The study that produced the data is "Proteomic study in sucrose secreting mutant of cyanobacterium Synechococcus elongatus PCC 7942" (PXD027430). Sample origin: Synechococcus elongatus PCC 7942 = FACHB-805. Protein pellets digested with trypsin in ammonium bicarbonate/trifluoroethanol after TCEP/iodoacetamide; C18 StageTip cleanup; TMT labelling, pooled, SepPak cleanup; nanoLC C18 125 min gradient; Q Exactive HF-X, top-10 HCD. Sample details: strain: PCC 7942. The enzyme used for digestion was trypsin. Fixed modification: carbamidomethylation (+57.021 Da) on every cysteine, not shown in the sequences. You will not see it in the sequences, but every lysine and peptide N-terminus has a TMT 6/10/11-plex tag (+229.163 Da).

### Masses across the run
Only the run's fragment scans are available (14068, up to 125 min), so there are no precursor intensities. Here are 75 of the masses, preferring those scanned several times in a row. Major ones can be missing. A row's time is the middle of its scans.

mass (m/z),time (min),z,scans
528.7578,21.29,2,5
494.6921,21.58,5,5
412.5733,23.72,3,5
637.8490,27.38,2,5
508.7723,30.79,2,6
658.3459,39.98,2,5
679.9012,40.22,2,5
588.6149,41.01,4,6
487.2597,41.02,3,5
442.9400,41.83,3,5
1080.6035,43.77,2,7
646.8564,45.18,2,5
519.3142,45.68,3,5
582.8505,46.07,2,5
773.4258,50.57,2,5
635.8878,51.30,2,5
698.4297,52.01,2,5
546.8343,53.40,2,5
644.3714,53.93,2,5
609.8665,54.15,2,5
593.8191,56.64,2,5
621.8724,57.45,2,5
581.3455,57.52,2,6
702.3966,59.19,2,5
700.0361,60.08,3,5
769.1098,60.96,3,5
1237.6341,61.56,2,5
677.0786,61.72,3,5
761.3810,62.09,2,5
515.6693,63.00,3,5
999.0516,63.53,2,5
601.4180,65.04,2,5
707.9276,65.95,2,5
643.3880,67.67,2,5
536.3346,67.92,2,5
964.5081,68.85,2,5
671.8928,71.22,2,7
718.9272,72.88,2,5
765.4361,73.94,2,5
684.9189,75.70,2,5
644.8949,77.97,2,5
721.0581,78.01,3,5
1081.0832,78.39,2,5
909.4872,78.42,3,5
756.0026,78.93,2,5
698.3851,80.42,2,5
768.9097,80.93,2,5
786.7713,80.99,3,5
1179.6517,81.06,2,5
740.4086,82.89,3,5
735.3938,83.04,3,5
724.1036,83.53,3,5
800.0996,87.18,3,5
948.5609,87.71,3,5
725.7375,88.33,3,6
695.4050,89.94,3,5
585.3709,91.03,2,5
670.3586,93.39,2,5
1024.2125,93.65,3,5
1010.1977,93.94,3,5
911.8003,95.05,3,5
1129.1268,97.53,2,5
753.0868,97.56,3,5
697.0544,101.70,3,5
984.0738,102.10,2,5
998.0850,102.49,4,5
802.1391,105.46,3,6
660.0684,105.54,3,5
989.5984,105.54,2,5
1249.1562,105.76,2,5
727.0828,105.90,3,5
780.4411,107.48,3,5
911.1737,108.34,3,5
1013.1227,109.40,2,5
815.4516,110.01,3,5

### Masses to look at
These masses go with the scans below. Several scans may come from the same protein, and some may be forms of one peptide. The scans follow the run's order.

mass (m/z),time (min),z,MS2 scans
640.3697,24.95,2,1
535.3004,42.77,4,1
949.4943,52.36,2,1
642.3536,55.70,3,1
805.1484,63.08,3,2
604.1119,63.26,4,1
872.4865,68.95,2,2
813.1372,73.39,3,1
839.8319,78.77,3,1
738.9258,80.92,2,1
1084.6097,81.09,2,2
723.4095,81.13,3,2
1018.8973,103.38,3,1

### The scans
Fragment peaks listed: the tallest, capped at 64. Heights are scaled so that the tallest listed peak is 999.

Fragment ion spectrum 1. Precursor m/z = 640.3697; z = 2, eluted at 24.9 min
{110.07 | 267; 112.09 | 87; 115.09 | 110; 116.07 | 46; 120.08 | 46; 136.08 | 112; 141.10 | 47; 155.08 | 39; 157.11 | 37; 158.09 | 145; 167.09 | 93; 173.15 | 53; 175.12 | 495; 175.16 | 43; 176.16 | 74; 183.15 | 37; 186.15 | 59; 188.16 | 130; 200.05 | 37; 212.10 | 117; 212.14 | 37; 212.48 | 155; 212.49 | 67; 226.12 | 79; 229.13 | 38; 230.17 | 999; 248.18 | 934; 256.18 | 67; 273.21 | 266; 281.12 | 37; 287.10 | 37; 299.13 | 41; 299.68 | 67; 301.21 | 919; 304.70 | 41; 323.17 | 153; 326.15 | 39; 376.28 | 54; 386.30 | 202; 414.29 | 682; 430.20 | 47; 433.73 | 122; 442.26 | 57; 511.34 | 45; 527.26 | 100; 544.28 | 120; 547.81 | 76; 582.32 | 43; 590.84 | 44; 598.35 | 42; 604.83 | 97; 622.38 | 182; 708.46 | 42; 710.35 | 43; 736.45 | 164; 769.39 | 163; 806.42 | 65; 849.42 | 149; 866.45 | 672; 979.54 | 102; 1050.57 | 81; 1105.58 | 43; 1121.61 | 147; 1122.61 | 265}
Call: ALPPQPNSAR, probability 99%
Peak identities:
{110.07 | 267 unknown; 112.09 | 87 Imm-R-17; 115.09 | 110 unknown; 116.07 | 46 unknown; 120.08 | 46 unknown; 136.08 | 112 unknown; 141.10 | 47 unknown; 155.08 | 39 unknown; 157.11 | 37 y(1)-18; 158.09 | 145 y(1)-17; 167.09 | 93 unknown; 173.15 | 53 unknown; 175.12 | 495 y(1); 175.16 | 43 unknown; 176.16 | 74 unknown; 183.15 | 37 unknown; 186.15 | 59 unknown; 188.16 | 130 unknown; 200.05 | 37 unknown; 212.10 | 117 internal-PN; 212.14 | 37 unknown; 212.48 | 155 unknown; 212.49 | 67 unknown; 226.12 | 79 internal-PQ; 229.13 | 38 y(2)-17; 230.17 | 999 whole tag; 248.18 | 934 unknown; 256.18 | 67 unknown; 273.21 | 266 a(1); 281.12 | 37 internal-PNS-18; 287.10 | 37 unknown; 299.13 | 41 internal-PNS; 299.68 | 67 unknown; 301.21 | 919 b(1); 304.70 | 41 unknown; 323.17 | 153 internal-PPQ; 326.15 | 39 unknown; 376.28 | 54 unknown; 386.30 | 202 a(2); 414.29 | 682 b(2); 430.20 | 47 y(4)-17; 433.73 | 122 y(8)(2+); 442.26 | 57 unknown; 511.34 | 45 b(3); 527.26 | 100 y(5)-17; 544.28 | 120 y(5); 547.81 | 76 unknown; 582.32 | 43 unknown; 590.84 | 44 unknown; 598.35 | 42 unknown; 604.83 | 97 unknown; 622.38 | 182 unknown; 708.46 | 42 a(5); 710.35 | 43 unknown; 736.45 | 164 b(5); 769.39 | 163 y(7); 806.42 | 65 unknown; 849.42 | 149 y(8)-17; 866.45 | 672 y(8); 979.54 | 102 y(9); 1050.57 | 81 unknown; 1105.58 | 43 unknown; 1121.61 | 147 unknown; 1122.61 | 265 unknown}

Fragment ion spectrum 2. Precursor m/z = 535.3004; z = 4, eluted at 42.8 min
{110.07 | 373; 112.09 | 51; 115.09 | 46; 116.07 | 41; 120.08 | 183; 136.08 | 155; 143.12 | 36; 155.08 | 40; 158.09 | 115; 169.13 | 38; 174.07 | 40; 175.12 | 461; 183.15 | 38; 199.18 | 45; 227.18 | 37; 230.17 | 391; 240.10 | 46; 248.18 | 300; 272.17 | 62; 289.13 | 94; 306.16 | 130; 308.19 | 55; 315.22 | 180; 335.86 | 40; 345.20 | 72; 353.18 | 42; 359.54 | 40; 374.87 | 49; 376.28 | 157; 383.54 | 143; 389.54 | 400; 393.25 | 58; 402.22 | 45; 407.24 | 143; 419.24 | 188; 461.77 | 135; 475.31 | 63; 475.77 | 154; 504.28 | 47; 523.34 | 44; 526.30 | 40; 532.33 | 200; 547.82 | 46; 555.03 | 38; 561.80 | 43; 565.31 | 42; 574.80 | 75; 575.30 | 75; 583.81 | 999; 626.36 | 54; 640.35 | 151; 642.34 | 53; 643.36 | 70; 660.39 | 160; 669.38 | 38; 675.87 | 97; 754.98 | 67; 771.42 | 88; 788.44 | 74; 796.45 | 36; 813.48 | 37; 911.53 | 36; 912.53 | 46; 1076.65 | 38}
Call: GREIQHTDLAQQLLMR, probability 99%
Peak identities:
{110.07 | 373 Imm-H; 112.09 | 51 Imm-R-17; 115.09 | 46 unknown; 116.07 | 41 unknown; 120.08 | 183 unknown; 136.08 | 155 unknown; 143.12 | 36 unknown; 155.08 | 40 unknown; 158.09 | 115 y(1)-17; 169.13 | 38 unknown; 174.07 | 40 unknown; 175.12 | 461 y(1); 183.15 | 38 unknown; 199.18 | 45 internal-LL-28; 227.18 | 37 internal-LL; 230.17 | 391 whole tag; 240.10 | 46 unknown; 248.18 | 300 unknown; 272.17 | 62 unknown; 289.13 | 94 y(2)-17; 306.16 | 130 y(2); 308.19 | 55 unknown; 315.22 | 180 unknown; 335.86 | 40 unknown; 345.20 | 72 unknown; 353.18 | 42 unknown; 359.54 | 40 unknown; 374.87 | 49 unknown; 376.28 | 157 unknown; 383.54 | 143 unknown; 389.54 | 400 b(8)(3+); 393.25 | 58 unknown; 402.22 | 45 y(3)-17; 407.24 | 143 b(5)(2+); 419.24 | 188 y(3); 461.77 | 135 unknown; 475.31 | 63 unknown; 475.77 | 154 b(6)(2+); 504.28 | 47 unknown; 523.34 | 44 unknown; 526.30 | 40 b(7)(2+); 532.33 | 200 y(4); 547.82 | 46 unknown; 555.03 | 38 unknown; 561.80 | 43 unknown; 565.31 | 42 unknown; 574.80 | 75 b(8)-18(2+); 575.30 | 75 b(8)-17(2+); 583.81 | 999 b(8)(2+); 626.36 | 54 unknown; 640.35 | 151 b(9)(2+); 642.34 | 53 unknown; 643.36 | 70 y(5)-17; 660.39 | 160 y(5); 669.38 | 38 unknown; 675.87 | 97 b(10)(2+); 754.98 | 67 unknown; 771.42 | 88 y(6)-17; 788.44 | 74 y(6); 796.45 | 36 b(5)-17; 813.48 | 37 b(5); 911.53 | 36 unknown; 912.53 | 46 unknown; 1076.65 | 38 unknown}

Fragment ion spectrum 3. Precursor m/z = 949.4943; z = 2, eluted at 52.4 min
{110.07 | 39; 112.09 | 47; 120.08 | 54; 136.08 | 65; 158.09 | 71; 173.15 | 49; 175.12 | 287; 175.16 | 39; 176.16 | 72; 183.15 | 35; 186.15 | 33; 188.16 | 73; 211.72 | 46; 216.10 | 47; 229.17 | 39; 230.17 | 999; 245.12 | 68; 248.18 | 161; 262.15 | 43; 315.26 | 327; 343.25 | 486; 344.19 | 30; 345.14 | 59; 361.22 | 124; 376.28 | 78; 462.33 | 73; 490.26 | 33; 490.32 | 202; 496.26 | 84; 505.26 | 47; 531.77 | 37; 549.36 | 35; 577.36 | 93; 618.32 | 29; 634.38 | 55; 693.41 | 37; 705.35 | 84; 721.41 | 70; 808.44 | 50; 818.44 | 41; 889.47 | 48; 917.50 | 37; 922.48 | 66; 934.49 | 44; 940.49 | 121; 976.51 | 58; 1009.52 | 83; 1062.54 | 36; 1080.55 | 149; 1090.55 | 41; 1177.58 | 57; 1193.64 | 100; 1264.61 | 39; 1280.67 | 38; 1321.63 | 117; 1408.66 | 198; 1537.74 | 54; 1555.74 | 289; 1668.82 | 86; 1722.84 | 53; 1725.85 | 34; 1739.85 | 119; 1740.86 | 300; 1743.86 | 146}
Call: LFSGSSNSALSQEVSR, probability 99%
Peak identities:
{110.07 | 39 unknown; 112.09 | 47 Imm-R-17; 120.08 | 54 Imm-F; 136.08 | 65 unknown; 158.09 | 71 y(1)-17; 173.15 | 49 unknown; 175.12 | 287 y(1); 175.16 | 39 unknown; 176.16 | 72 unknown; 183.15 | 35 unknown; 186.15 | 33 unknown; 188.16 | 73 unknown; 211.72 | 46 unknown; 216.10 | 47 internal-SQ; 229.17 | 39 unknown; 230.17 | 999 whole tag; 245.12 | 68 y(2)-17; 248.18 | 161 unknown; 262.15 | 43 y(2); 315.26 | 327 a(1); 343.25 | 486 b(1); 344.19 | 30 y(3)-17; 345.14 | 59 internal-SQE; 361.22 | 124 y(3); 376.28 | 78 unknown; 462.33 | 73 a(2); 490.26 | 33 y(4); 490.32 | 202 b(2); 496.26 | 84 unknown; 505.26 | 47 unknown; 531.77 | 37 unknown; 549.36 | 35 a(3); 577.36 | 93 b(3); 618.32 | 29 y(5); 634.38 | 55 b(4); 693.41 | 37 a(5); 705.35 | 84 y(6); 721.41 | 70 b(5); 808.44 | 50 b(6); 818.44 | 41 y(7); 889.47 | 48 y(8); 917.50 | 37 unknown; 922.48 | 66 b(7); 934.49 | 44 unknown; 940.49 | 121 prec-18(2+); 976.51 | 58 y(9); 1009.52 | 83 b(8); 1062.54 | 36 b(9)-18; 1080.55 | 149 b(9); 1090.55 | 41 y(10); 1177.58 | 57 y(11); 1193.64 | 100 b(10); 1264.61 | 39 y(12); 1280.67 | 38 b(11); 1321.63 | 117 y(13); 1408.66 | 198 y(14); 1537.74 | 54 y(15)-18; 1555.74 | 289 y(15); 1668.82 | 86 unknown; 1722.84 | 53 unknown; 1725.85 | 34 unknown; 1739.85 | 119 unknown; 1740.86 | 300 unknown; 1743.86 | 146 unknown}

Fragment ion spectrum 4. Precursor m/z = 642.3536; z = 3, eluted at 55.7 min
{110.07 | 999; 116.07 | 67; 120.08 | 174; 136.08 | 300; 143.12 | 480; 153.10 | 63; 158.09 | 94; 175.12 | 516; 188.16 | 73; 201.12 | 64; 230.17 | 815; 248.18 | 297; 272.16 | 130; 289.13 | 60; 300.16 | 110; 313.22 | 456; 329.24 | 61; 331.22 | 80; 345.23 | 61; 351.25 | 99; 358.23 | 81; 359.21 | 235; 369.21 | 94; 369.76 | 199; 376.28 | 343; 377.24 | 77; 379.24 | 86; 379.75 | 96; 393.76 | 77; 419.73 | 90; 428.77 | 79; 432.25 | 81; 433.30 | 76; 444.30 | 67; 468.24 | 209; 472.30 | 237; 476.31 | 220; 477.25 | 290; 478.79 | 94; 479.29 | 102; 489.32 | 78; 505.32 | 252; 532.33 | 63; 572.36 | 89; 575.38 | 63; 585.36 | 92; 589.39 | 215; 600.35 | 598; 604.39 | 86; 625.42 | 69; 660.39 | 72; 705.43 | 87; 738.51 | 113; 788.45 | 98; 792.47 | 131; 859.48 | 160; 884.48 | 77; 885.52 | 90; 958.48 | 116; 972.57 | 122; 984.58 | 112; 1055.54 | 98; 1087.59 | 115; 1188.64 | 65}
Compared with scan 2, this peptide measures about 213.13 Da lighter. The peaks in common include scan 2's y(1), y(4), y(5) and y(6). Shifted by that mass, divided by the ion's charge: that scan's b(5) to 600.35 (b(3) here), b(6)(2+) to 369.21 (b(4)(2+) here), b(7)(2+) to 419.73 (b(5)(2+) here), b(8)(2+) to 477.25 (b(6)(2+) here).
Call: EIQHTDLAQQLLMR, probability 99%
Peak identities:
{110.07 | 999 Imm-H; 116.07 | 67 unknown; 120.08 | 174 unknown; 136.08 | 300 unknown; 143.12 | 480 unknown; 153.10 | 63 unknown; 158.09 | 94 y(1)-17; 175.12 | 516 y(1); 188.16 | 73 unknown; 201.12 | 64 unknown; 230.17 | 815 whole tag; 248.18 | 297 unknown; 272.16 | 130 unknown; 289.13 | 60 y(2)-17; 300.16 | 110 internal-DLA; 313.22 | 456 unknown; 329.24 | 61 unknown; 331.22 | 80 a(1); 345.23 | 61 unknown; 351.25 | 99 unknown; 358.23 | 81 unknown; 359.21 | 235 b(1); 369.21 | 94 b(4)(2+); 369.76 | 199 unknown; 376.28 | 343 unknown; 377.24 | 77 unknown; 379.24 | 86 unknown; 379.75 | 96 unknown; 393.76 | 77 unknown; 419.73 | 90 b(5)(2+); 428.77 | 79 unknown; 432.25 | 81 unknown; 433.30 | 76 unknown; 444.30 | 67 a(2); 468.24 | 209 b(6)-18(2+); 472.30 | 237 b(2); 476.31 | 220 unknown; 477.25 | 290 b(6)(2+); 478.79 | 94 unknown; 479.29 | 102 unknown; 489.32 | 78 unknown; 505.32 | 252 unknown; 532.33 | 63 y(4); 572.36 | 89 a(3); 575.38 | 63 unknown; 585.36 | 92 unknown; 589.39 | 215 unknown; 600.35 | 598 b(3); 604.39 | 86 unknown; 625.42 | 69 unknown; 660.39 | 72 y(5); 705.43 | 87 unknown; 738.51 | 113 unknown; 788.45 | 98 y(6); 792.47 | 131 unknown; 859.48 | 160 y(7); 884.48 | 77 unknown; 885.52 | 90 unknown; 958.48 | 116 unknown; 972.57 | 122 y(8); 984.58 | 112 unknown; 1055.54 | 98 unknown; 1087.59 | 115 y(9); 1188.64 | 65 y(10)}

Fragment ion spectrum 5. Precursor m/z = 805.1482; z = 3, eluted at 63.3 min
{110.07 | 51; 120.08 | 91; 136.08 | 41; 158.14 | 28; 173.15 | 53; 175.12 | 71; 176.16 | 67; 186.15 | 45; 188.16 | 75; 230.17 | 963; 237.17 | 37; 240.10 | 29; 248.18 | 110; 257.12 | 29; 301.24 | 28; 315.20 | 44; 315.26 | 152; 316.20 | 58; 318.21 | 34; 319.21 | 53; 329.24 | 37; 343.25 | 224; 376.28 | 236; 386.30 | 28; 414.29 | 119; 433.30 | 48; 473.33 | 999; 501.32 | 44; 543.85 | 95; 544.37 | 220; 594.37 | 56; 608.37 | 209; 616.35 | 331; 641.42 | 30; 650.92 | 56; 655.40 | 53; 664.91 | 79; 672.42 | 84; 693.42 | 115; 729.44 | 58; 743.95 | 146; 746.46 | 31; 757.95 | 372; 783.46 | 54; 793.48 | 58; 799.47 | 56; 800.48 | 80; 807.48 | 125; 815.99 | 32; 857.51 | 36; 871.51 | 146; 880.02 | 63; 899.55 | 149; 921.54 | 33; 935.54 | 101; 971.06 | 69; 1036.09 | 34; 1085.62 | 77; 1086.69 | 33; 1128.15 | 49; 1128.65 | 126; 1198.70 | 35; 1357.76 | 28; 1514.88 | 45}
Call: LASDLKELGEVQQAPK, probability 99%
Peak identities:
{110.07 | 51 unknown; 120.08 | 91 unknown; 136.08 | 41 unknown; 158.14 | 28 unknown; 173.15 | 53 unknown; 175.12 | 71 unknown; 176.16 | 67 unknown; 186.15 | 45 unknown; 188.16 | 75 unknown; 230.17 | 963 whole tag; 237.17 | 37 y(2)(2+); 240.10 | 29 unknown; 248.18 | 110 unknown; 257.12 | 29 internal-QQ; 301.24 | 28 unknown; 315.20 | 44 unknown; 315.26 | 152 a(1); 316.20 | 58 unknown; 318.21 | 34 unknown; 319.21 | 53 unknown; 329.24 | 37 unknown; 343.25 | 224 b(1); 376.28 | 236 y(1); 386.30 | 28 a(2); 414.29 | 119 b(2); 433.30 | 48 unknown; 473.33 | 999 y(2); 501.32 | 44 b(3); 543.85 | 95 b(6)(2+); 544.37 | 220 y(3); 594.37 | 56 unknown; 608.37 | 209 b(7)(2+); 616.35 | 331 b(4); 641.42 | 30 unknown; 650.92 | 56 unknown; 655.40 | 53 y(4)-17; 664.91 | 79 b(8)(2+); 672.42 | 84 y(4); 693.42 | 115 b(9)(2+); 729.44 | 58 b(5); 743.95 | 146 unknown; 746.46 | 31 unknown; 757.95 | 372 b(10)(2+); 783.46 | 54 y(5)-17; 793.48 | 58 unknown; 799.47 | 56 prec-17(3+); 800.48 | 80 y(5); 807.48 | 125 b(11)(2+); 815.99 | 32 unknown; 857.51 | 36 unknown; 871.51 | 146 b(12)(2+); 880.02 | 63 unknown; 899.55 | 149 y(6); 921.54 | 33 unknown; 935.54 | 101 b(13)(2+); 971.06 | 69 b(14)(2+); 1036.09 | 34 y(15)(2+); 1085.62 | 77 y(8); 1086.69 | 33 b(6); 1128.15 | 49 unknown; 1128.65 | 126 unknown; 1198.70 | 35 y(9); 1357.76 | 28 unknown; 1514.88 | 45 b(10)}

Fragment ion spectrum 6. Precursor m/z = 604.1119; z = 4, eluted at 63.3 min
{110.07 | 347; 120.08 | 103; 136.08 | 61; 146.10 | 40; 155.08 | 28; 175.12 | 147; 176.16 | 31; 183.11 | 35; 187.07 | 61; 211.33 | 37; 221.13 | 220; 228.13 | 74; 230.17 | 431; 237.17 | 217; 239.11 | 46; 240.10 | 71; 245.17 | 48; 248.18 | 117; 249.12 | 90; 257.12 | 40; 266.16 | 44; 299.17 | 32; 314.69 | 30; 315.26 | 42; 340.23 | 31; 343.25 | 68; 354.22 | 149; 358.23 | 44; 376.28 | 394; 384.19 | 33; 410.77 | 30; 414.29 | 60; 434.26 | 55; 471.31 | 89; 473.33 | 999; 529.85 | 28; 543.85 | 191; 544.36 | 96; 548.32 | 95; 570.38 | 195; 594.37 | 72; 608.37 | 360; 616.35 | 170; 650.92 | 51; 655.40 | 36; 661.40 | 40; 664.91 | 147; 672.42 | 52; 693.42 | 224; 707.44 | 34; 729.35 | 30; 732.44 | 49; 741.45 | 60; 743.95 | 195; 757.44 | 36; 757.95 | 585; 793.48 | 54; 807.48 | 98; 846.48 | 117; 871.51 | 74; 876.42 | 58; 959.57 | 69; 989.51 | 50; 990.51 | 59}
The same neutral mass as scan 5, in a different charge state and at about the same time. Recurring here: that scan's b(10)(2+), b(11)(2+), b(12)(2+), y(1), y(2), y(2)(2+), y(3) and y(4).
Call: LASDLKELGEVQQAPK, probability 99%
Peak identities:
{110.07 | 347 unknown; 120.08 | 103 unknown; 136.08 | 61 unknown; 146.10 | 40 unknown; 155.08 | 28 unknown; 175.12 | 147 unknown; 176.16 | 31 unknown; 183.11 | 35 unknown; 187.07 | 61 internal-GE; 211.33 | 37 unknown; 221.13 | 220 unknown; 228.13 | 74 internal-VQ; 230.17 | 431 whole tag; 237.17 | 217 y(2)(2+); 239.11 | 46 unknown; 240.10 | 71 unknown; 245.17 | 48 unknown; 248.18 | 117 unknown; 249.12 | 90 unknown; 257.12 | 40 internal-QQ; 266.16 | 44 unknown; 299.17 | 32 unknown; 314.69 | 30 unknown; 315.26 | 42 a(1); 340.23 | 31 unknown; 343.25 | 68 b(1); 354.22 | 149 unknown; 358.23 | 44 unknown; 376.28 | 394 y(1); 384.19 | 33 unknown; 410.77 | 30 unknown; 414.29 | 60 b(2); 434.26 | 55 unknown; 471.31 | 89 unknown; 473.33 | 999 y(2); 529.85 | 28 unknown; 543.85 | 191 b(6)(2+); 544.36 | 96 y(3); 548.32 | 95 unknown; 570.38 | 195 unknown; 594.37 | 72 unknown; 608.37 | 360 b(7)(2+); 616.35 | 170 b(4); 650.92 | 51 unknown; 655.40 | 36 y(4)-17; 661.40 | 40 unknown; 664.91 | 147 b(8)(2+); 672.42 | 52 y(4); 693.42 | 224 b(9)(2+); 707.44 | 34 unknown; 729.35 | 30 unknown; 732.44 | 49 unknown; 741.45 | 60 unknown; 743.95 | 195 unknown; 757.44 | 36 unknown; 757.95 | 585 b(10)(2+); 793.48 | 54 unknown; 807.48 | 98 b(11)(2+); 846.48 | 117 unknown; 871.51 | 74 b(12)(2+); 876.42 | 58 unknown; 959.57 | 69 unknown; 989.51 | 50 unknown; 990.51 | 59 unknown}
Likely co-fragmented peptide: QLVHLLFEQAPER (3+), giving y(1) 175.12, b(2) 471.31, b(3) 570.38, b(4) 707.44, y(6) 729.35, y(7) 876.42, y(8) 989.51

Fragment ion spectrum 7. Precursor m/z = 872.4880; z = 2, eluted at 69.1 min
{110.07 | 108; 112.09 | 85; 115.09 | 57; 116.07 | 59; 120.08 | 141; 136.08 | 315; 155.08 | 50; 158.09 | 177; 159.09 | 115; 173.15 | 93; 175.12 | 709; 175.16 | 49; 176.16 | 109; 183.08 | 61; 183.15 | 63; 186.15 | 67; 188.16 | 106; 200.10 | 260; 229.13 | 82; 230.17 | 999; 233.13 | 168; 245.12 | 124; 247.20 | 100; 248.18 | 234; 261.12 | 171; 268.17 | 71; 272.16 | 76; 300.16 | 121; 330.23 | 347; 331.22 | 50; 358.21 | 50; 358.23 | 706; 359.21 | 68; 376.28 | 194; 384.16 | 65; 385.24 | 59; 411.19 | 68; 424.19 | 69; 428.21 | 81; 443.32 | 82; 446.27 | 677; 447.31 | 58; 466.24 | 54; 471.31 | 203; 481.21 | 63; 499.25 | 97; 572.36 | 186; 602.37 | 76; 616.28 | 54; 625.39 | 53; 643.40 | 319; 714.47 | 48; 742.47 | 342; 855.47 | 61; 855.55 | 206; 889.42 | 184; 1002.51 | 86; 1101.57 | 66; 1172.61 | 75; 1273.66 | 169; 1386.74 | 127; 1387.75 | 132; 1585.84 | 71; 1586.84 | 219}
Call: QITAVLPYYGYAR, probability 99%
Peak identities:
{110.07 | 108 unknown; 112.09 | 85 Imm-R-17; 115.09 | 57 unknown; 116.07 | 59 unknown; 120.08 | 141 unknown; 136.08 | 315 Imm-Y; 155.08 | 50 unknown; 158.09 | 177 y(1)-17; 159.09 | 115 unknown; 173.15 | 93 unknown; 175.12 | 709 y(1); 175.16 | 49 unknown; 176.16 | 109 unknown; 183.08 | 61 unknown; 183.15 | 63 unknown; 186.15 | 67 unknown; 188.16 | 106 unknown; 200.10 | 260 unknown; 229.13 | 82 y(2)-17; 230.17 | 999 whole tag; 233.13 | 168 internal-PY-28; 245.12 | 124 unknown; 247.20 | 100 unknown; 248.18 | 234 unknown; 261.12 | 171 internal-PY; 268.17 | 71 unknown; 272.16 | 76 internal-TAV; 300.16 | 121 unknown; 330.23 | 347 a(1); 331.22 | 50 unknown; 358.21 | 50 unknown; 358.23 | 706 b(1); 359.21 | 68 unknown; 376.28 | 194 unknown; 384.16 | 65 internal-YYG; 385.24 | 59 internal-ITAV; 411.19 | 68 unknown; 424.19 | 69 internal-PYY; 428.21 | 81 unknown; 443.32 | 82 a(2); 446.27 | 677 unknown; 447.31 | 58 unknown; 466.24 | 54 y(4); 471.31 | 203 b(2); 481.21 | 63 internal-PYYG; 499.25 | 97 unknown; 572.36 | 186 b(3); 602.37 | 76 unknown; 616.28 | 54 unknown; 625.39 | 53 b(4)-18; 643.40 | 319 b(4); 714.47 | 48 a(5); 742.47 | 342 b(5); 855.47 | 61 unknown; 855.55 | 206 b(6); 889.42 | 184 y(7); 1002.51 | 86 y(8); 1101.57 | 66 y(9); 1172.61 | 75 y(10); 1273.66 | 169 y(11); 1386.74 | 127 y(12); 1387.75 | 132 y(12)+i; 1585.84 | 71 unknown; 1586.84 | 219 unknown}

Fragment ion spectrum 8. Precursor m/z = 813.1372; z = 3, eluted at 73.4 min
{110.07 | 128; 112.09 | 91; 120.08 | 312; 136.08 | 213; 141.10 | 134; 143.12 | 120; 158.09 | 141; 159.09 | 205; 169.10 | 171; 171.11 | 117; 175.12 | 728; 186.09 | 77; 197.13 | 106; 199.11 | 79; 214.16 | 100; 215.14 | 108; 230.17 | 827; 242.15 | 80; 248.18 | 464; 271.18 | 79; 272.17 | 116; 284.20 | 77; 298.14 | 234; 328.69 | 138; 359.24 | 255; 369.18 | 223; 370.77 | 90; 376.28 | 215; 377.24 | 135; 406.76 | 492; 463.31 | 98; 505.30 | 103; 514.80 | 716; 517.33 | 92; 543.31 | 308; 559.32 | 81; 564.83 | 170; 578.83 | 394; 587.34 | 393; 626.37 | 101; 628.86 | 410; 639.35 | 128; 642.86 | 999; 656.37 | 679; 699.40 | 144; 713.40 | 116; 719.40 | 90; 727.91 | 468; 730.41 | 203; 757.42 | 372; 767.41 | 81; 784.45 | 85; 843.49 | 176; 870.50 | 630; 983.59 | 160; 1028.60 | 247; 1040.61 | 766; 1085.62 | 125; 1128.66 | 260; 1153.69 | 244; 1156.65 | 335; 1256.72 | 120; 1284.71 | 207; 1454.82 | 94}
Call: IRVVDTDGAQLGILTPAEALR, probability 99%
Peak identities:
{110.07 | 128 unknown; 112.09 | 91 Imm-R-17; 120.08 | 312 unknown; 136.08 | 213 unknown; 141.10 | 134 internal-PA-28; 143.12 | 120 internal-LG-28; 158.09 | 141 y(1)-17; 159.09 | 205 unknown; 169.10 | 171 internal-PA; 171.11 | 117 internal-LG; 175.12 | 728 y(1); 186.09 | 77 unknown; 197.13 | 106 internal-LT-18; 199.11 | 79 internal-TP; 214.16 | 100 internal-QL-28; 215.14 | 108 internal-LT; 230.17 | 827 whole tag; 242.15 | 80 internal-QL; 248.18 | 464 unknown; 271.18 | 79 y(2)-17; 272.17 | 116 unknown; 284.20 | 77 internal-LGI; 298.14 | 234 internal-PAE; 328.69 | 138 y(6)(2+); 359.24 | 255 y(3); 369.18 | 223 internal-PAEA; 370.77 | 90 unknown; 376.28 | 215 unknown; 377.24 | 135 unknown; 406.76 | 492 b(5)(2+); 463.31 | 98 unknown; 505.30 | 103 unknown; 514.80 | 716 b(7)(2+); 517.33 | 92 unknown; 543.31 | 308 b(8)(2+); 559.32 | 81 y(5); 564.83 | 170 unknown; 578.83 | 394 b(9)(2+); 587.34 | 393 unknown; 626.37 | 101 unknown; 628.86 | 410 unknown; 639.35 | 128 y(6)-17; 642.86 | 999 b(10)(2+); 656.37 | 679 y(6); 699.40 | 144 b(11)(2+); 713.40 | 116 unknown; 719.40 | 90 b(12)-17(2+); 727.91 | 468 b(12)(2+); 730.41 | 203 unknown; 757.42 | 372 y(7); 767.41 | 81 unknown; 784.45 | 85 b(13)(2+); 843.49 | 176 unknown; 870.50 | 630 y(8); 983.59 | 160 y(9); 1028.60 | 247 b(7); 1040.61 | 766 y(10); 1085.62 | 125 b(8); 1128.66 | 260 a(9); 1153.69 | 244 y(11); 1156.65 | 335 b(9); 1256.72 | 120 a(10); 1284.71 | 207 b(10); 1454.82 | 94 b(12)}

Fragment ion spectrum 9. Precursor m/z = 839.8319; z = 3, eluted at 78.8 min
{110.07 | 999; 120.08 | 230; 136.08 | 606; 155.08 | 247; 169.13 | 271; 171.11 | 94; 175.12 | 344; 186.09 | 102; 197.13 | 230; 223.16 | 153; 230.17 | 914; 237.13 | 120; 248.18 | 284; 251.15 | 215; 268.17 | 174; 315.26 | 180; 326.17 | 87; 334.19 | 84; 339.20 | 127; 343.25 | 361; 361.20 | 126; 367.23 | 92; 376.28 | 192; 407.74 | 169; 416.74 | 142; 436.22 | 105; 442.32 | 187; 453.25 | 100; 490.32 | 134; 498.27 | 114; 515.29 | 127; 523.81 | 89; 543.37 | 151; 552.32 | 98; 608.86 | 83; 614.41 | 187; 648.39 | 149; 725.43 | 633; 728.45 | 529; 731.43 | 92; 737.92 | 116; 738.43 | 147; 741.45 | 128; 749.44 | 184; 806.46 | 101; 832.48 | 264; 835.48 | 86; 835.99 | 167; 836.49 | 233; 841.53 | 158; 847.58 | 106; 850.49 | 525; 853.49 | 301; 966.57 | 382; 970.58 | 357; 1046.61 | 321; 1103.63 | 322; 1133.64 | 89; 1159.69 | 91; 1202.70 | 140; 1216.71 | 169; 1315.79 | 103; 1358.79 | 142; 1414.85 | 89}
Call: IFGTTTPVIGVVHLQPLPTAAR, probability 99%
Peak identities:
{110.07 | 999 Imm-H; 120.08 | 230 Imm-F; 136.08 | 606 unknown; 155.08 | 247 unknown; 169.13 | 271 internal-PV-28; 171.11 | 94 internal-IG; 175.12 | 344 y(1); 186.09 | 102 unknown; 197.13 | 230 internal-PV; 223.16 | 153 internal-HL-28; 230.17 | 914 whole tag; 237.13 | 120 internal-VH; 248.18 | 284 unknown; 251.15 | 215 internal-HL; 268.17 | 174 unknown; 315.26 | 180 a(1); 326.17 | 87 unknown; 334.19 | 84 unknown; 339.20 | 127 internal-LQP; 343.25 | 361 b(1); 361.20 | 126 unknown; 367.23 | 92 internal-PVIG; 376.28 | 192 unknown; 407.74 | 169 unknown; 416.74 | 142 unknown; 436.22 | 105 unknown; 442.32 | 187 unknown; 453.25 | 100 unknown; 490.32 | 134 b(2); 498.27 | 114 y(5)-17; 515.29 | 127 y(5); 523.81 | 89 unknown; 543.37 | 151 unknown; 552.32 | 98 y(10)(2+); 608.86 | 83 unknown; 614.41 | 187 unknown; 648.39 | 149 b(4); 725.43 | 633 y(7); 728.45 | 529 unknown; 731.43 | 92 b(5)-18; 737.92 | 116 unknown; 738.43 | 147 unknown; 741.45 | 128 unknown; 749.44 | 184 b(5); 806.46 | 101 unknown; 832.48 | 264 b(6)-18; 835.48 | 86 y(8)-18; 835.99 | 167 unknown; 836.49 | 233 unknown; 841.53 | 158 unknown; 847.58 | 106 unknown; 850.49 | 525 b(6); 853.49 | 301 y(8); 966.57 | 382 y(9); 970.58 | 357 unknown; 1046.61 | 321 b(8); 1103.63 | 322 y(10); 1133.64 | 89 unknown; 1159.69 | 91 b(9); 1202.70 | 140 y(11); 1216.71 | 169 b(10); 1315.79 | 103 b(11); 1358.79 | 142 y(13); 1414.85 | 89 b(12)}
Likely co-fragmented peptide: LVTANLEYPGLANVPVHLDFDKNK (4+), giving y(1) 376.28, b(2) 442.32, b(3) 543.37, b(4) 614.41, b(5) 728.45, b(6) 841.53, y(3) 847.58, b(7) 970.58, b(8) 1133.64

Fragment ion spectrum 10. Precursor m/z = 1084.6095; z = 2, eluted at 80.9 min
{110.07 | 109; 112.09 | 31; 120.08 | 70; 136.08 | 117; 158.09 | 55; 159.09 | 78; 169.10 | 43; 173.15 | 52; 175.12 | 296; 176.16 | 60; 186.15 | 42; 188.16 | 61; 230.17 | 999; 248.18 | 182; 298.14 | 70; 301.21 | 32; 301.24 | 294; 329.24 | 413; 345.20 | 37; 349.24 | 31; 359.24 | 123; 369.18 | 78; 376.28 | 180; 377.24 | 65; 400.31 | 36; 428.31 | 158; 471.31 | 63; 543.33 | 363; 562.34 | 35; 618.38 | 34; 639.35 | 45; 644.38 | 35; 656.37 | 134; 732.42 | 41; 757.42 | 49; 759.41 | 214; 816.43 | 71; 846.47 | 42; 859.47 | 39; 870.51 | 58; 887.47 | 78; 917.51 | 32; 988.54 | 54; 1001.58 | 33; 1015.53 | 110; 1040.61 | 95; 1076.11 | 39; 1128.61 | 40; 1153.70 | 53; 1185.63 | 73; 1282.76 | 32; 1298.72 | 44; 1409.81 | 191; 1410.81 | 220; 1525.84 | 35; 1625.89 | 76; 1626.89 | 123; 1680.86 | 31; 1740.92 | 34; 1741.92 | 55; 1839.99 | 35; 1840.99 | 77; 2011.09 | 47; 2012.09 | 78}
Relative to scan 8, the neutral mass is about 269.19 Da lighter. Recurring here: scan 8's y(1), y(3), y(6), y(7), y(8), y(10) and y(11). Shifted by that mass: scan 8's b(7) to 759.41 (b(5) here), b(8) to 816.43 (b(6) here), b(9) to 887.47 (b(7) here), b(10) to 1015.53 (b(8) here), b(12) to 1185.63 (b(10) here).
Call: VVDTDGAQLGILTPAEALR, probability 99%
Peak identities:
{110.07 | 109 unknown; 112.09 | 31 Imm-R-17; 120.08 | 70 unknown; 136.08 | 117 unknown; 158.09 | 55 y(1)-17; 159.09 | 78 unknown; 169.10 | 43 internal-PA; 173.15 | 52 unknown; 175.12 | 296 y(1); 176.16 | 60 unknown; 186.15 | 42 unknown; 188.16 | 61 unknown; 230.17 | 999 whole tag; 248.18 | 182 unknown; 298.14 | 70 internal-PAE; 301.21 | 32 unknown; 301.24 | 294 a(1); 329.24 | 413 b(1); 345.20 | 37 unknown; 349.24 | 31 unknown; 359.24 | 123 y(3); 369.18 | 78 internal-PAEA; 376.28 | 180 unknown; 377.24 | 65 unknown; 400.31 | 36 a(2); 428.31 | 158 b(2); 471.31 | 63 unknown; 543.33 | 363 b(3); 562.34 | 35 unknown; 618.38 | 34 unknown; 639.35 | 45 y(6)-17; 644.38 | 35 b(4); 656.37 | 134 y(6); 732.42 | 41 unknown; 757.42 | 49 y(7); 759.41 | 214 b(5); 816.43 | 71 b(6); 846.47 | 42 unknown; 859.47 | 39 a(7); 870.51 | 58 y(8); 887.47 | 78 b(7); 917.51 | 32 unknown; 988.54 | 54 unknown; 1001.58 | 33 unknown; 1015.53 | 110 b(8); 1040.61 | 95 y(10); 1076.11 | 39 prec-17(2+); 1128.61 | 40 b(9); 1153.70 | 53 y(11); 1185.63 | 73 b(10); 1282.76 | 32 unknown; 1298.72 | 44 b(11); 1409.81 | 191 y(14); 1410.81 | 220 y(14)+i; 1525.84 | 35 unknown; 1625.89 | 76 y(16); 1626.89 | 123 y(16)+i; 1680.86 | 31 unknown; 1740.92 | 34 y(17); 1741.92 | 55 y(17)+i; 1839.99 | 35 y(18); 1840.99 | 77 unknown; 2011.09 | 47 unknown; 2012.09 | 78 unknown}

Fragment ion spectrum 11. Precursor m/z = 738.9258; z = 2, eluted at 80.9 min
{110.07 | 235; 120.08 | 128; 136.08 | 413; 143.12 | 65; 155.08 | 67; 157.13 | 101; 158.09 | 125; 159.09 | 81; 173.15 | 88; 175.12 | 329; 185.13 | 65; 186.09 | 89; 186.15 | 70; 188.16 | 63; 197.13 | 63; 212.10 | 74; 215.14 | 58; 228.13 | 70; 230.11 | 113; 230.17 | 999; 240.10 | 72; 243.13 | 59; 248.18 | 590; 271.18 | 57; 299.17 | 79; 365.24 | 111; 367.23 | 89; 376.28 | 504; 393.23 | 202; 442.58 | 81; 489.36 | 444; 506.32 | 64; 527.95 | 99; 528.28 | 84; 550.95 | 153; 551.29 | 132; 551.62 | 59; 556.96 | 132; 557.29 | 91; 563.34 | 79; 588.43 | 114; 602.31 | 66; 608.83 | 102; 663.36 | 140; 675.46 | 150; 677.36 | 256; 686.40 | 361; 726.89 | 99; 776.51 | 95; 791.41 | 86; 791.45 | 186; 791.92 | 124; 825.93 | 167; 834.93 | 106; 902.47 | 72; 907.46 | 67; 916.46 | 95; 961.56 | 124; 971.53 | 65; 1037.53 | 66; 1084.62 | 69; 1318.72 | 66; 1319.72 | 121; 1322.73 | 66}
Call: YLGIDLGPMIR, probability 99%
Peak identities:
{110.07 | 235 unknown; 120.08 | 128 unknown; 136.08 | 413 Imm-Y; 143.12 | 65 unknown; 155.08 | 67 unknown; 157.13 | 101 unknown; 158.09 | 125 y(1)-17; 159.09 | 81 unknown; 173.15 | 88 unknown; 175.12 | 329 y(1); 185.13 | 65 unknown; 186.09 | 89 unknown; 186.15 | 70 unknown; 188.16 | 63 unknown; 197.13 | 63 unknown; 212.10 | 74 unknown; 215.14 | 58 unknown; 228.13 | 70 unknown; 230.11 | 113 unknown; 230.17 | 999 whole tag; 240.10 | 72 unknown; 243.13 | 59 unknown; 248.18 | 590 unknown; 271.18 | 57 y(2)-17; 299.17 | 79 unknown; 365.24 | 111 a(1); 367.23 | 89 unknown; 376.28 | 504 unknown; 393.23 | 202 b(1); 442.58 | 81 unknown; 489.36 | 444 unknown; 506.32 | 64 b(2); 527.95 | 99 unknown; 528.28 | 84 unknown; 550.95 | 153 unknown; 551.29 | 132 unknown; 551.62 | 59 unknown; 556.96 | 132 unknown; 557.29 | 91 unknown; 563.34 | 79 b(3); 588.43 | 114 unknown; 602.31 | 66 unknown; 608.83 | 102 unknown; 663.36 | 140 unknown; 675.46 | 150 unknown; 677.36 | 256 unknown; 686.40 | 361 y(6); 726.89 | 99 unknown; 776.51 | 95 unknown; 791.41 | 86 unknown; 791.45 | 186 b(5); 791.92 | 124 unknown; 825.93 | 167 unknown; 834.93 | 106 unknown; 902.47 | 72 unknown; 907.46 | 67 unknown; 916.46 | 95 unknown; 961.56 | 124 b(7); 971.53 | 65 y(9); 1037.53 | 66 unknown; 1084.62 | 69 y(10); 1318.72 | 66 unknown; 1319.72 | 121 unknown; 1322.73 | 66 unknown}

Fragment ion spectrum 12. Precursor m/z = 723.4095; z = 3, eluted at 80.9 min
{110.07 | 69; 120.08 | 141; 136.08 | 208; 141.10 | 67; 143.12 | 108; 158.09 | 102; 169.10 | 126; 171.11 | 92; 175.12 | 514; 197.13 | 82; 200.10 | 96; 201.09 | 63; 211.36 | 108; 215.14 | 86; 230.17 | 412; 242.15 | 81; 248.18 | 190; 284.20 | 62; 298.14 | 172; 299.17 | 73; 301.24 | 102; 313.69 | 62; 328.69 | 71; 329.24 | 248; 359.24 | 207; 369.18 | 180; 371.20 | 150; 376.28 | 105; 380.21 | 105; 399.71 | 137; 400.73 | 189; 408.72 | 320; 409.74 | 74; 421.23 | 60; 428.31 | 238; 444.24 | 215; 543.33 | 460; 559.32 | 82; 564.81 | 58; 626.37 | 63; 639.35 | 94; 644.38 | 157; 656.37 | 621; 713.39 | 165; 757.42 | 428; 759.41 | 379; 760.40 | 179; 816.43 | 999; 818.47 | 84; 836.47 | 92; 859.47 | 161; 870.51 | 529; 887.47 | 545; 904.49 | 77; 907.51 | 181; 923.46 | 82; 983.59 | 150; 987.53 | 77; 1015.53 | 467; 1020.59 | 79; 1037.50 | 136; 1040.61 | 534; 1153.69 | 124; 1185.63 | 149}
The same neutral mass as scan 10, at another charge and at about the same time. Recurring here: scan 10's b(10), y(1), y(3), y(6), y(7), y(8), y(10) and y(11).
Call: VVDTDGAQLGILTPAEALR, probability 99%
Peak identities:
{110.07 | 69 unknown; 120.08 | 141 unknown; 136.08 | 208 unknown; 141.10 | 67 internal-PA-28; 143.12 | 108 internal-LG-28; 158.09 | 102 y(1)-17; 169.10 | 126 internal-PA; 171.11 | 92 internal-LG; 175.12 | 514 y(1); 197.13 | 82 internal-LT-18; 200.10 | 96 internal-AQ; 201.09 | 63 internal-AE; 211.36 | 108 unknown; 215.14 | 86 internal-LT; 230.17 | 412 whole tag; 242.15 | 81 internal-QL; 248.18 | 190 unknown; 284.20 | 62 internal-LGI; 298.14 | 172 internal-PAE; 299.17 | 73 internal-QLG; 301.24 | 102 a(1); 313.69 | 62 unknown; 328.69 | 71 y(6)(2+); 329.24 | 248 b(1); 359.24 | 207 y(3); 369.18 | 180 internal-PAEA; 371.20 | 150 unknown; 376.28 | 105 unknown; 380.21 | 105 unknown; 399.71 | 137 unknown; 400.73 | 189 unknown; 408.72 | 320 unknown; 409.74 | 74 unknown; 421.23 | 60 unknown; 428.31 | 238 b(2); 444.24 | 215 unknown; 543.33 | 460 b(3); 559.32 | 82 y(5); 564.81 | 58 unknown; 626.37 | 63 b(4)-18; 639.35 | 94 y(6)-17; 644.38 | 157 b(4); 656.37 | 621 y(6); 713.39 | 165 unknown; 757.42 | 428 y(7); 759.41 | 379 b(5); 760.40 | 179 unknown; 816.43 | 999 b(6); 818.47 | 84 unknown; 836.47 | 92 unknown; 859.47 | 161 a(7); 870.51 | 529 y(8); 887.47 | 545 b(7); 904.49 | 77 unknown; 907.51 | 181 unknown; 923.46 | 82 unknown; 983.59 | 150 y(9); 987.53 | 77 a(8); 1015.53 | 467 b(8); 1020.59 | 79 unknown; 1037.50 | 136 unknown; 1040.61 | 534 y(10); 1153.69 | 124 y(11); 1185.63 | 149 b(10)}

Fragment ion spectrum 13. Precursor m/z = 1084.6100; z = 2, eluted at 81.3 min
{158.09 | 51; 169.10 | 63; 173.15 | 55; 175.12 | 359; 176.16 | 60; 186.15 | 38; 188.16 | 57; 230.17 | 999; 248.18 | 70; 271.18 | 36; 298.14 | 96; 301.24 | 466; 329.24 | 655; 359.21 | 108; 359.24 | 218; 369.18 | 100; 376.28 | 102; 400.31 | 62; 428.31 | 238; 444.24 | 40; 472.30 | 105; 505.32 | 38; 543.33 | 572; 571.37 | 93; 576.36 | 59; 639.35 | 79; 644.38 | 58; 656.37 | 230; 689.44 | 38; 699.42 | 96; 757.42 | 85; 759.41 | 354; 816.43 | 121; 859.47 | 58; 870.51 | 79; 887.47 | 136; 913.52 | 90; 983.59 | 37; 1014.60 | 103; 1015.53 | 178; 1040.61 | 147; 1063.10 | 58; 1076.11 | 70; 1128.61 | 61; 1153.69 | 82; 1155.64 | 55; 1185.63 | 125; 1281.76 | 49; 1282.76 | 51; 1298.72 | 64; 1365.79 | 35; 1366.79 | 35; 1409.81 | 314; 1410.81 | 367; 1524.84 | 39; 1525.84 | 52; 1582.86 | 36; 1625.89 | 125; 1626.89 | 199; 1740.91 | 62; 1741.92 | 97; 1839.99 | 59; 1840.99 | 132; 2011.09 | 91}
Same precursor as scan 10 and at about the same time. Recurring here: scan 10's y(7), y(8), y(10), y(11), y(14), y(16), y(17) and y(18).
Call: VVDTDGAQLGILTPAEALR, probability 99%
Peak identities:
{158.09 | 51 y(1)-17; 169.10 | 63 internal-PA; 173.15 | 55 unknown; 175.12 | 359 y(1); 176.16 | 60 unknown; 186.15 | 38 unknown; 188.16 | 57 unknown; 230.17 | 999 whole tag; 248.18 | 70 unknown; 271.18 | 36 y(2)-17; 298.14 | 96 internal-PAE; 301.24 | 466 a(1); 329.24 | 655 b(1); 359.21 | 108 unknown; 359.24 | 218 y(3); 369.18 | 100 internal-PAEA; 376.28 | 102 unknown; 400.31 | 62 a(2); 428.31 | 238 b(2); 444.24 | 40 unknown; 472.30 | 105 unknown; 505.32 | 38 unknown; 543.33 | 572 b(3); 571.37 | 93 unknown; 576.36 | 59 unknown; 639.35 | 79 y(6)-17; 644.38 | 58 b(4); 656.37 | 230 y(6); 689.44 | 38 unknown; 699.42 | 96 unknown; 757.42 | 85 y(7); 759.41 | 354 b(5); 816.43 | 121 b(6); 859.47 | 58 a(7); 870.51 | 79 y(8); 887.47 | 136 b(7); 913.52 | 90 unknown; 983.59 | 37 y(9); 1014.60 | 103 unknown; 1015.53 | 178 b(8); 1040.61 | 147 y(10); 1063.10 | 58 unknown; 1076.11 | 70 prec-17(2+); 1128.61 | 61 b(9); 1153.69 | 82 y(11); 1155.64 | 55 unknown; 1185.63 | 125 b(10); 1281.76 | 49 y(12); 1282.76 | 51 y(12)+i; 1298.72 | 64 b(11); 1365.79 | 35 unknown; 1366.79 | 35 unknown; 1409.81 | 314 y(14); 1410.81 | 367 y(14)+i; 1524.84 | 39 y(15); 1525.84 | 52 y(15)+i; 1582.86 | 36 unknown; 1625.89 | 125 y(16); 1626.89 | 199 y(16)+i; 1740.91 | 62 y(17); 1741.92 | 97 y(17)+i; 1839.99 | 59 y(18); 1840.99 | 132 unknown; 2011.09 | 91 unknown}
Likely co-fragmented peptide: ELVQVDLEPEVLAEK (2+), giving y(1) 376.28, b(2) 472.30, y(2) 505.32, b(3) 571.37, y(3) 576.36, y(4) 689.44, b(4) 699.42, b(6) 913.52, y(7) 1014.60, b(8) 1155.64

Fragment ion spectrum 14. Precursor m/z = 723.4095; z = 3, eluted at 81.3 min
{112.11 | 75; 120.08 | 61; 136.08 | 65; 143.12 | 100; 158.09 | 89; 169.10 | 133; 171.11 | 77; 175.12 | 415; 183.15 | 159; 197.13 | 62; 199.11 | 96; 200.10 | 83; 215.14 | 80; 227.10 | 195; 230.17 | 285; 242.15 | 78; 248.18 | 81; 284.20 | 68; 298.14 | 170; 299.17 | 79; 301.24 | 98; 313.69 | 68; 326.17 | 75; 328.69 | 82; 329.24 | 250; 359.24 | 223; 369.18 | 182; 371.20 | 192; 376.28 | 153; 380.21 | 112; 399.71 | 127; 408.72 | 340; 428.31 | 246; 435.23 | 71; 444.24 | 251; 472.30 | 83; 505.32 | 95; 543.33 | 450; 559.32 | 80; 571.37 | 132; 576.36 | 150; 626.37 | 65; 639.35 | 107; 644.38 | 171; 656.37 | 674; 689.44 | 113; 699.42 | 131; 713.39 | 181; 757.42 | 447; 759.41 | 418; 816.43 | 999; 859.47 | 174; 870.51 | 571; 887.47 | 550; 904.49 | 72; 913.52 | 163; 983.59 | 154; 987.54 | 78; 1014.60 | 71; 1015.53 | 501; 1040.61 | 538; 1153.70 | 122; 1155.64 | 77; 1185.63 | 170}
The same precursor as scan 12 and at about the same time. Recurring here: that scan's y(5), y(6), y(6)(2+), y(7), y(8), y(9), y(10) and y(11).
Call: VVDTDGAQLGILTPAEALR, probability 99%
Peak identities:
{112.11 | 75 unknown; 120.08 | 61 unknown; 136.08 | 65 unknown; 143.12 | 100 internal-LG-28; 158.09 | 89 y(1)-17; 169.10 | 133 internal-PA; 171.11 | 77 internal-LG; 175.12 | 415 y(1); 183.15 | 159 unknown; 197.13 | 62 internal-LT-18; 199.11 | 96 internal-TP; 200.10 | 83 internal-AQ; 215.14 | 80 internal-LT; 227.10 | 195 unknown; 230.17 | 285 whole tag; 242.15 | 78 internal-QL; 248.18 | 81 unknown; 284.20 | 68 internal-LGI; 298.14 | 170 internal-PAE; 299.17 | 79 internal-QLG; 301.24 | 98 a(1); 313.69 | 68 unknown; 326.17 | 75 unknown; 328.69 | 82 y(6)(2+); 329.24 | 250 b(1); 359.24 | 223 y(3); 369.18 | 182 internal-PAEA; 371.20 | 192 unknown; 376.28 | 153 unknown; 380.21 | 112 unknown; 399.71 | 127 unknown; 408.72 | 340 unknown; 428.31 | 246 b(2); 435.23 | 71 unknown; 444.24 | 251 unknown; 472.30 | 83 unknown; 505.32 | 95 unknown; 543.33 | 450 b(3); 559.32 | 80 y(5); 571.37 | 132 unknown; 576.36 | 150 unknown; 626.37 | 65 b(4)-18; 639.35 | 107 y(6)-17; 644.38 | 171 b(4); 656.37 | 674 y(6); 689.44 | 113 unknown; 699.42 | 131 unknown; 713.39 | 181 unknown; 757.42 | 447 y(7); 759.41 | 418 b(5); 816.43 | 999 b(6); 859.47 | 174 a(7); 870.51 | 571 y(8); 887.47 | 550 b(7); 904.49 | 72 unknown; 913.52 | 163 unknown; 983.59 | 154 y(9); 987.54 | 78 a(8); 1014.60 | 71 unknown; 1015.53 | 501 b(8); 1040.61 | 538 y(10); 1153.70 | 122 y(11); 1155.64 | 77 unknown; 1185.63 | 170 b(10)}

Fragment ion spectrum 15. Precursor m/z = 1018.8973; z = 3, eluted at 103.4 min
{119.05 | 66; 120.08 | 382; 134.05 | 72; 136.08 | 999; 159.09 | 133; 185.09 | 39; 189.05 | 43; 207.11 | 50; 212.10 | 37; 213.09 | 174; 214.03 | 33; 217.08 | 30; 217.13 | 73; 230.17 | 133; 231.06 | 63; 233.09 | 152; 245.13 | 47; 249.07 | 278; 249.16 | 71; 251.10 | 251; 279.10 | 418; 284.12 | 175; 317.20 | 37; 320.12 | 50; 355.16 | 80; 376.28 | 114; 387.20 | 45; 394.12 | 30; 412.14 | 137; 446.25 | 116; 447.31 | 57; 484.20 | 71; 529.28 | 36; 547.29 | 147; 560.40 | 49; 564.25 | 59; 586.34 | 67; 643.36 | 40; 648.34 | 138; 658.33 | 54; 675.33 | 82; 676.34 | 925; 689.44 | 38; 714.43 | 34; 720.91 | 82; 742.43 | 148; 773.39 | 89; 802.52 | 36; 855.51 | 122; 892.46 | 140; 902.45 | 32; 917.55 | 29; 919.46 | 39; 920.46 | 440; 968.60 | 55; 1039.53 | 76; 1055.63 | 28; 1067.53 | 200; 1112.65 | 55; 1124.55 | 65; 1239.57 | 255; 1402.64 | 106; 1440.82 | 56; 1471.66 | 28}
Call: GLADGVILSGWATGSPPSLEDLELAK, probability 90%
Peak identities:
{119.05 | 66 unknown; 120.08 | 382 unknown; 134.05 | 72 unknown; 136.08 | 999 unknown; 159.09 | 133 Imm-W; 185.09 | 39 unknown; 189.05 | 43 unknown; 207.11 | 50 unknown; 212.10 | 37 unknown; 213.09 | 174 unknown; 214.03 | 33 unknown; 217.08 | 30 unknown; 217.13 | 73 unknown; 230.17 | 133 whole tag; 231.06 | 63 unknown; 233.09 | 152 unknown; 245.13 | 47 unknown; 249.07 | 278 unknown; 249.16 | 71 unknown; 251.10 | 251 unknown; 279.10 | 418 unknown; 284.12 | 175 unknown; 317.20 | 37 unknown; 320.12 | 50 unknown; 355.16 | 80 unknown; 376.28 | 114 y(1); 387.20 | 45 unknown; 394.12 | 30 unknown; 412.14 | 137 unknown; 446.25 | 116 unknown; 447.31 | 57 y(2); 484.20 | 71 unknown; 529.28 | 36 unknown; 547.29 | 147 unknown; 560.40 | 49 y(3); 564.25 | 59 unknown; 586.34 | 67 b(4); 643.36 | 40 b(5); 648.34 | 138 unknown; 658.33 | 54 unknown; 675.33 | 82 unknown; 676.34 | 925 unknown; 689.44 | 38 y(4); 714.43 | 34 a(6); 720.91 | 82 y(11)(2+); 742.43 | 148 b(6); 773.39 | 89 unknown; 802.52 | 36 y(5); 855.51 | 122 b(7); 892.46 | 140 unknown; 902.45 | 32 unknown; 917.55 | 29 y(6); 919.46 | 39 unknown; 920.46 | 440 unknown; 968.60 | 55 b(8); 1039.53 | 76 unknown; 1055.63 | 28 b(9); 1067.53 | 200 unknown; 1112.65 | 55 b(10); 1124.55 | 65 unknown; 1239.57 | 255 unknown; 1402.64 | 106 unknown; 1440.82 | 56 y(11); 1471.66 | 28 unknown}

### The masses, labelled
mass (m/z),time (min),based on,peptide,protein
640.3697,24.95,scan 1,ALPPQPNSAR,infC
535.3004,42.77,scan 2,GREIQHTDLAQQLLMR,infC
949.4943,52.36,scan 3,LFSGSSNSALSQEVSR,prs
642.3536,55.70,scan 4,EIQHTDLAQQLLMR,infC
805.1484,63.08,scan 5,LASDLKELGEVQQAPK,infC
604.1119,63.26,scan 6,LASDLKELGEVQQAPK,infC
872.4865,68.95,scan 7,QITAVLPYYGYAR,prs
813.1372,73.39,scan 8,IRVVDTDGAQLGILTPAEALR,infC
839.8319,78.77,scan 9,IFGTTTPVIGVVHLQPLPTAAR,Photosystem I assembly BtpA (Q31K76)
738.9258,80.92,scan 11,YLGIDLGPMIR,prs
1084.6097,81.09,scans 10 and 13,VVDTDGAQLGILTPAEALR,infC
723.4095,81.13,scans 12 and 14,VVDTDGAQLGILTPAEALR,infC
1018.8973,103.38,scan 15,GLADGVILSGWATGSPPSLEDLELAK,Photosystem I assembly BtpA (Q31K76)

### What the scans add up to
- Scans 1, 2, 4, 5, 6, 8, 10, 12, 13 and 14: 6 peptides of Translation initiation factor IF-3 (infC, Q31S72). These scans cover residues 2-11, 28-48 and 136-167 of its 184 residues.
- Scans 3, 7 and 11: 3 peptides of Ribose-phosphate pyrophosphokinase (prs, Q59988). These scans cover residues 24-50 and 102-114 of its 331 residues.
- Scans 9 and 15: 2 peptides of Photosystem I assembly BtpA (Synpcc7942_2513, Q31K76). These scans cover residues 13-34 and 187-212 of its 294 residues.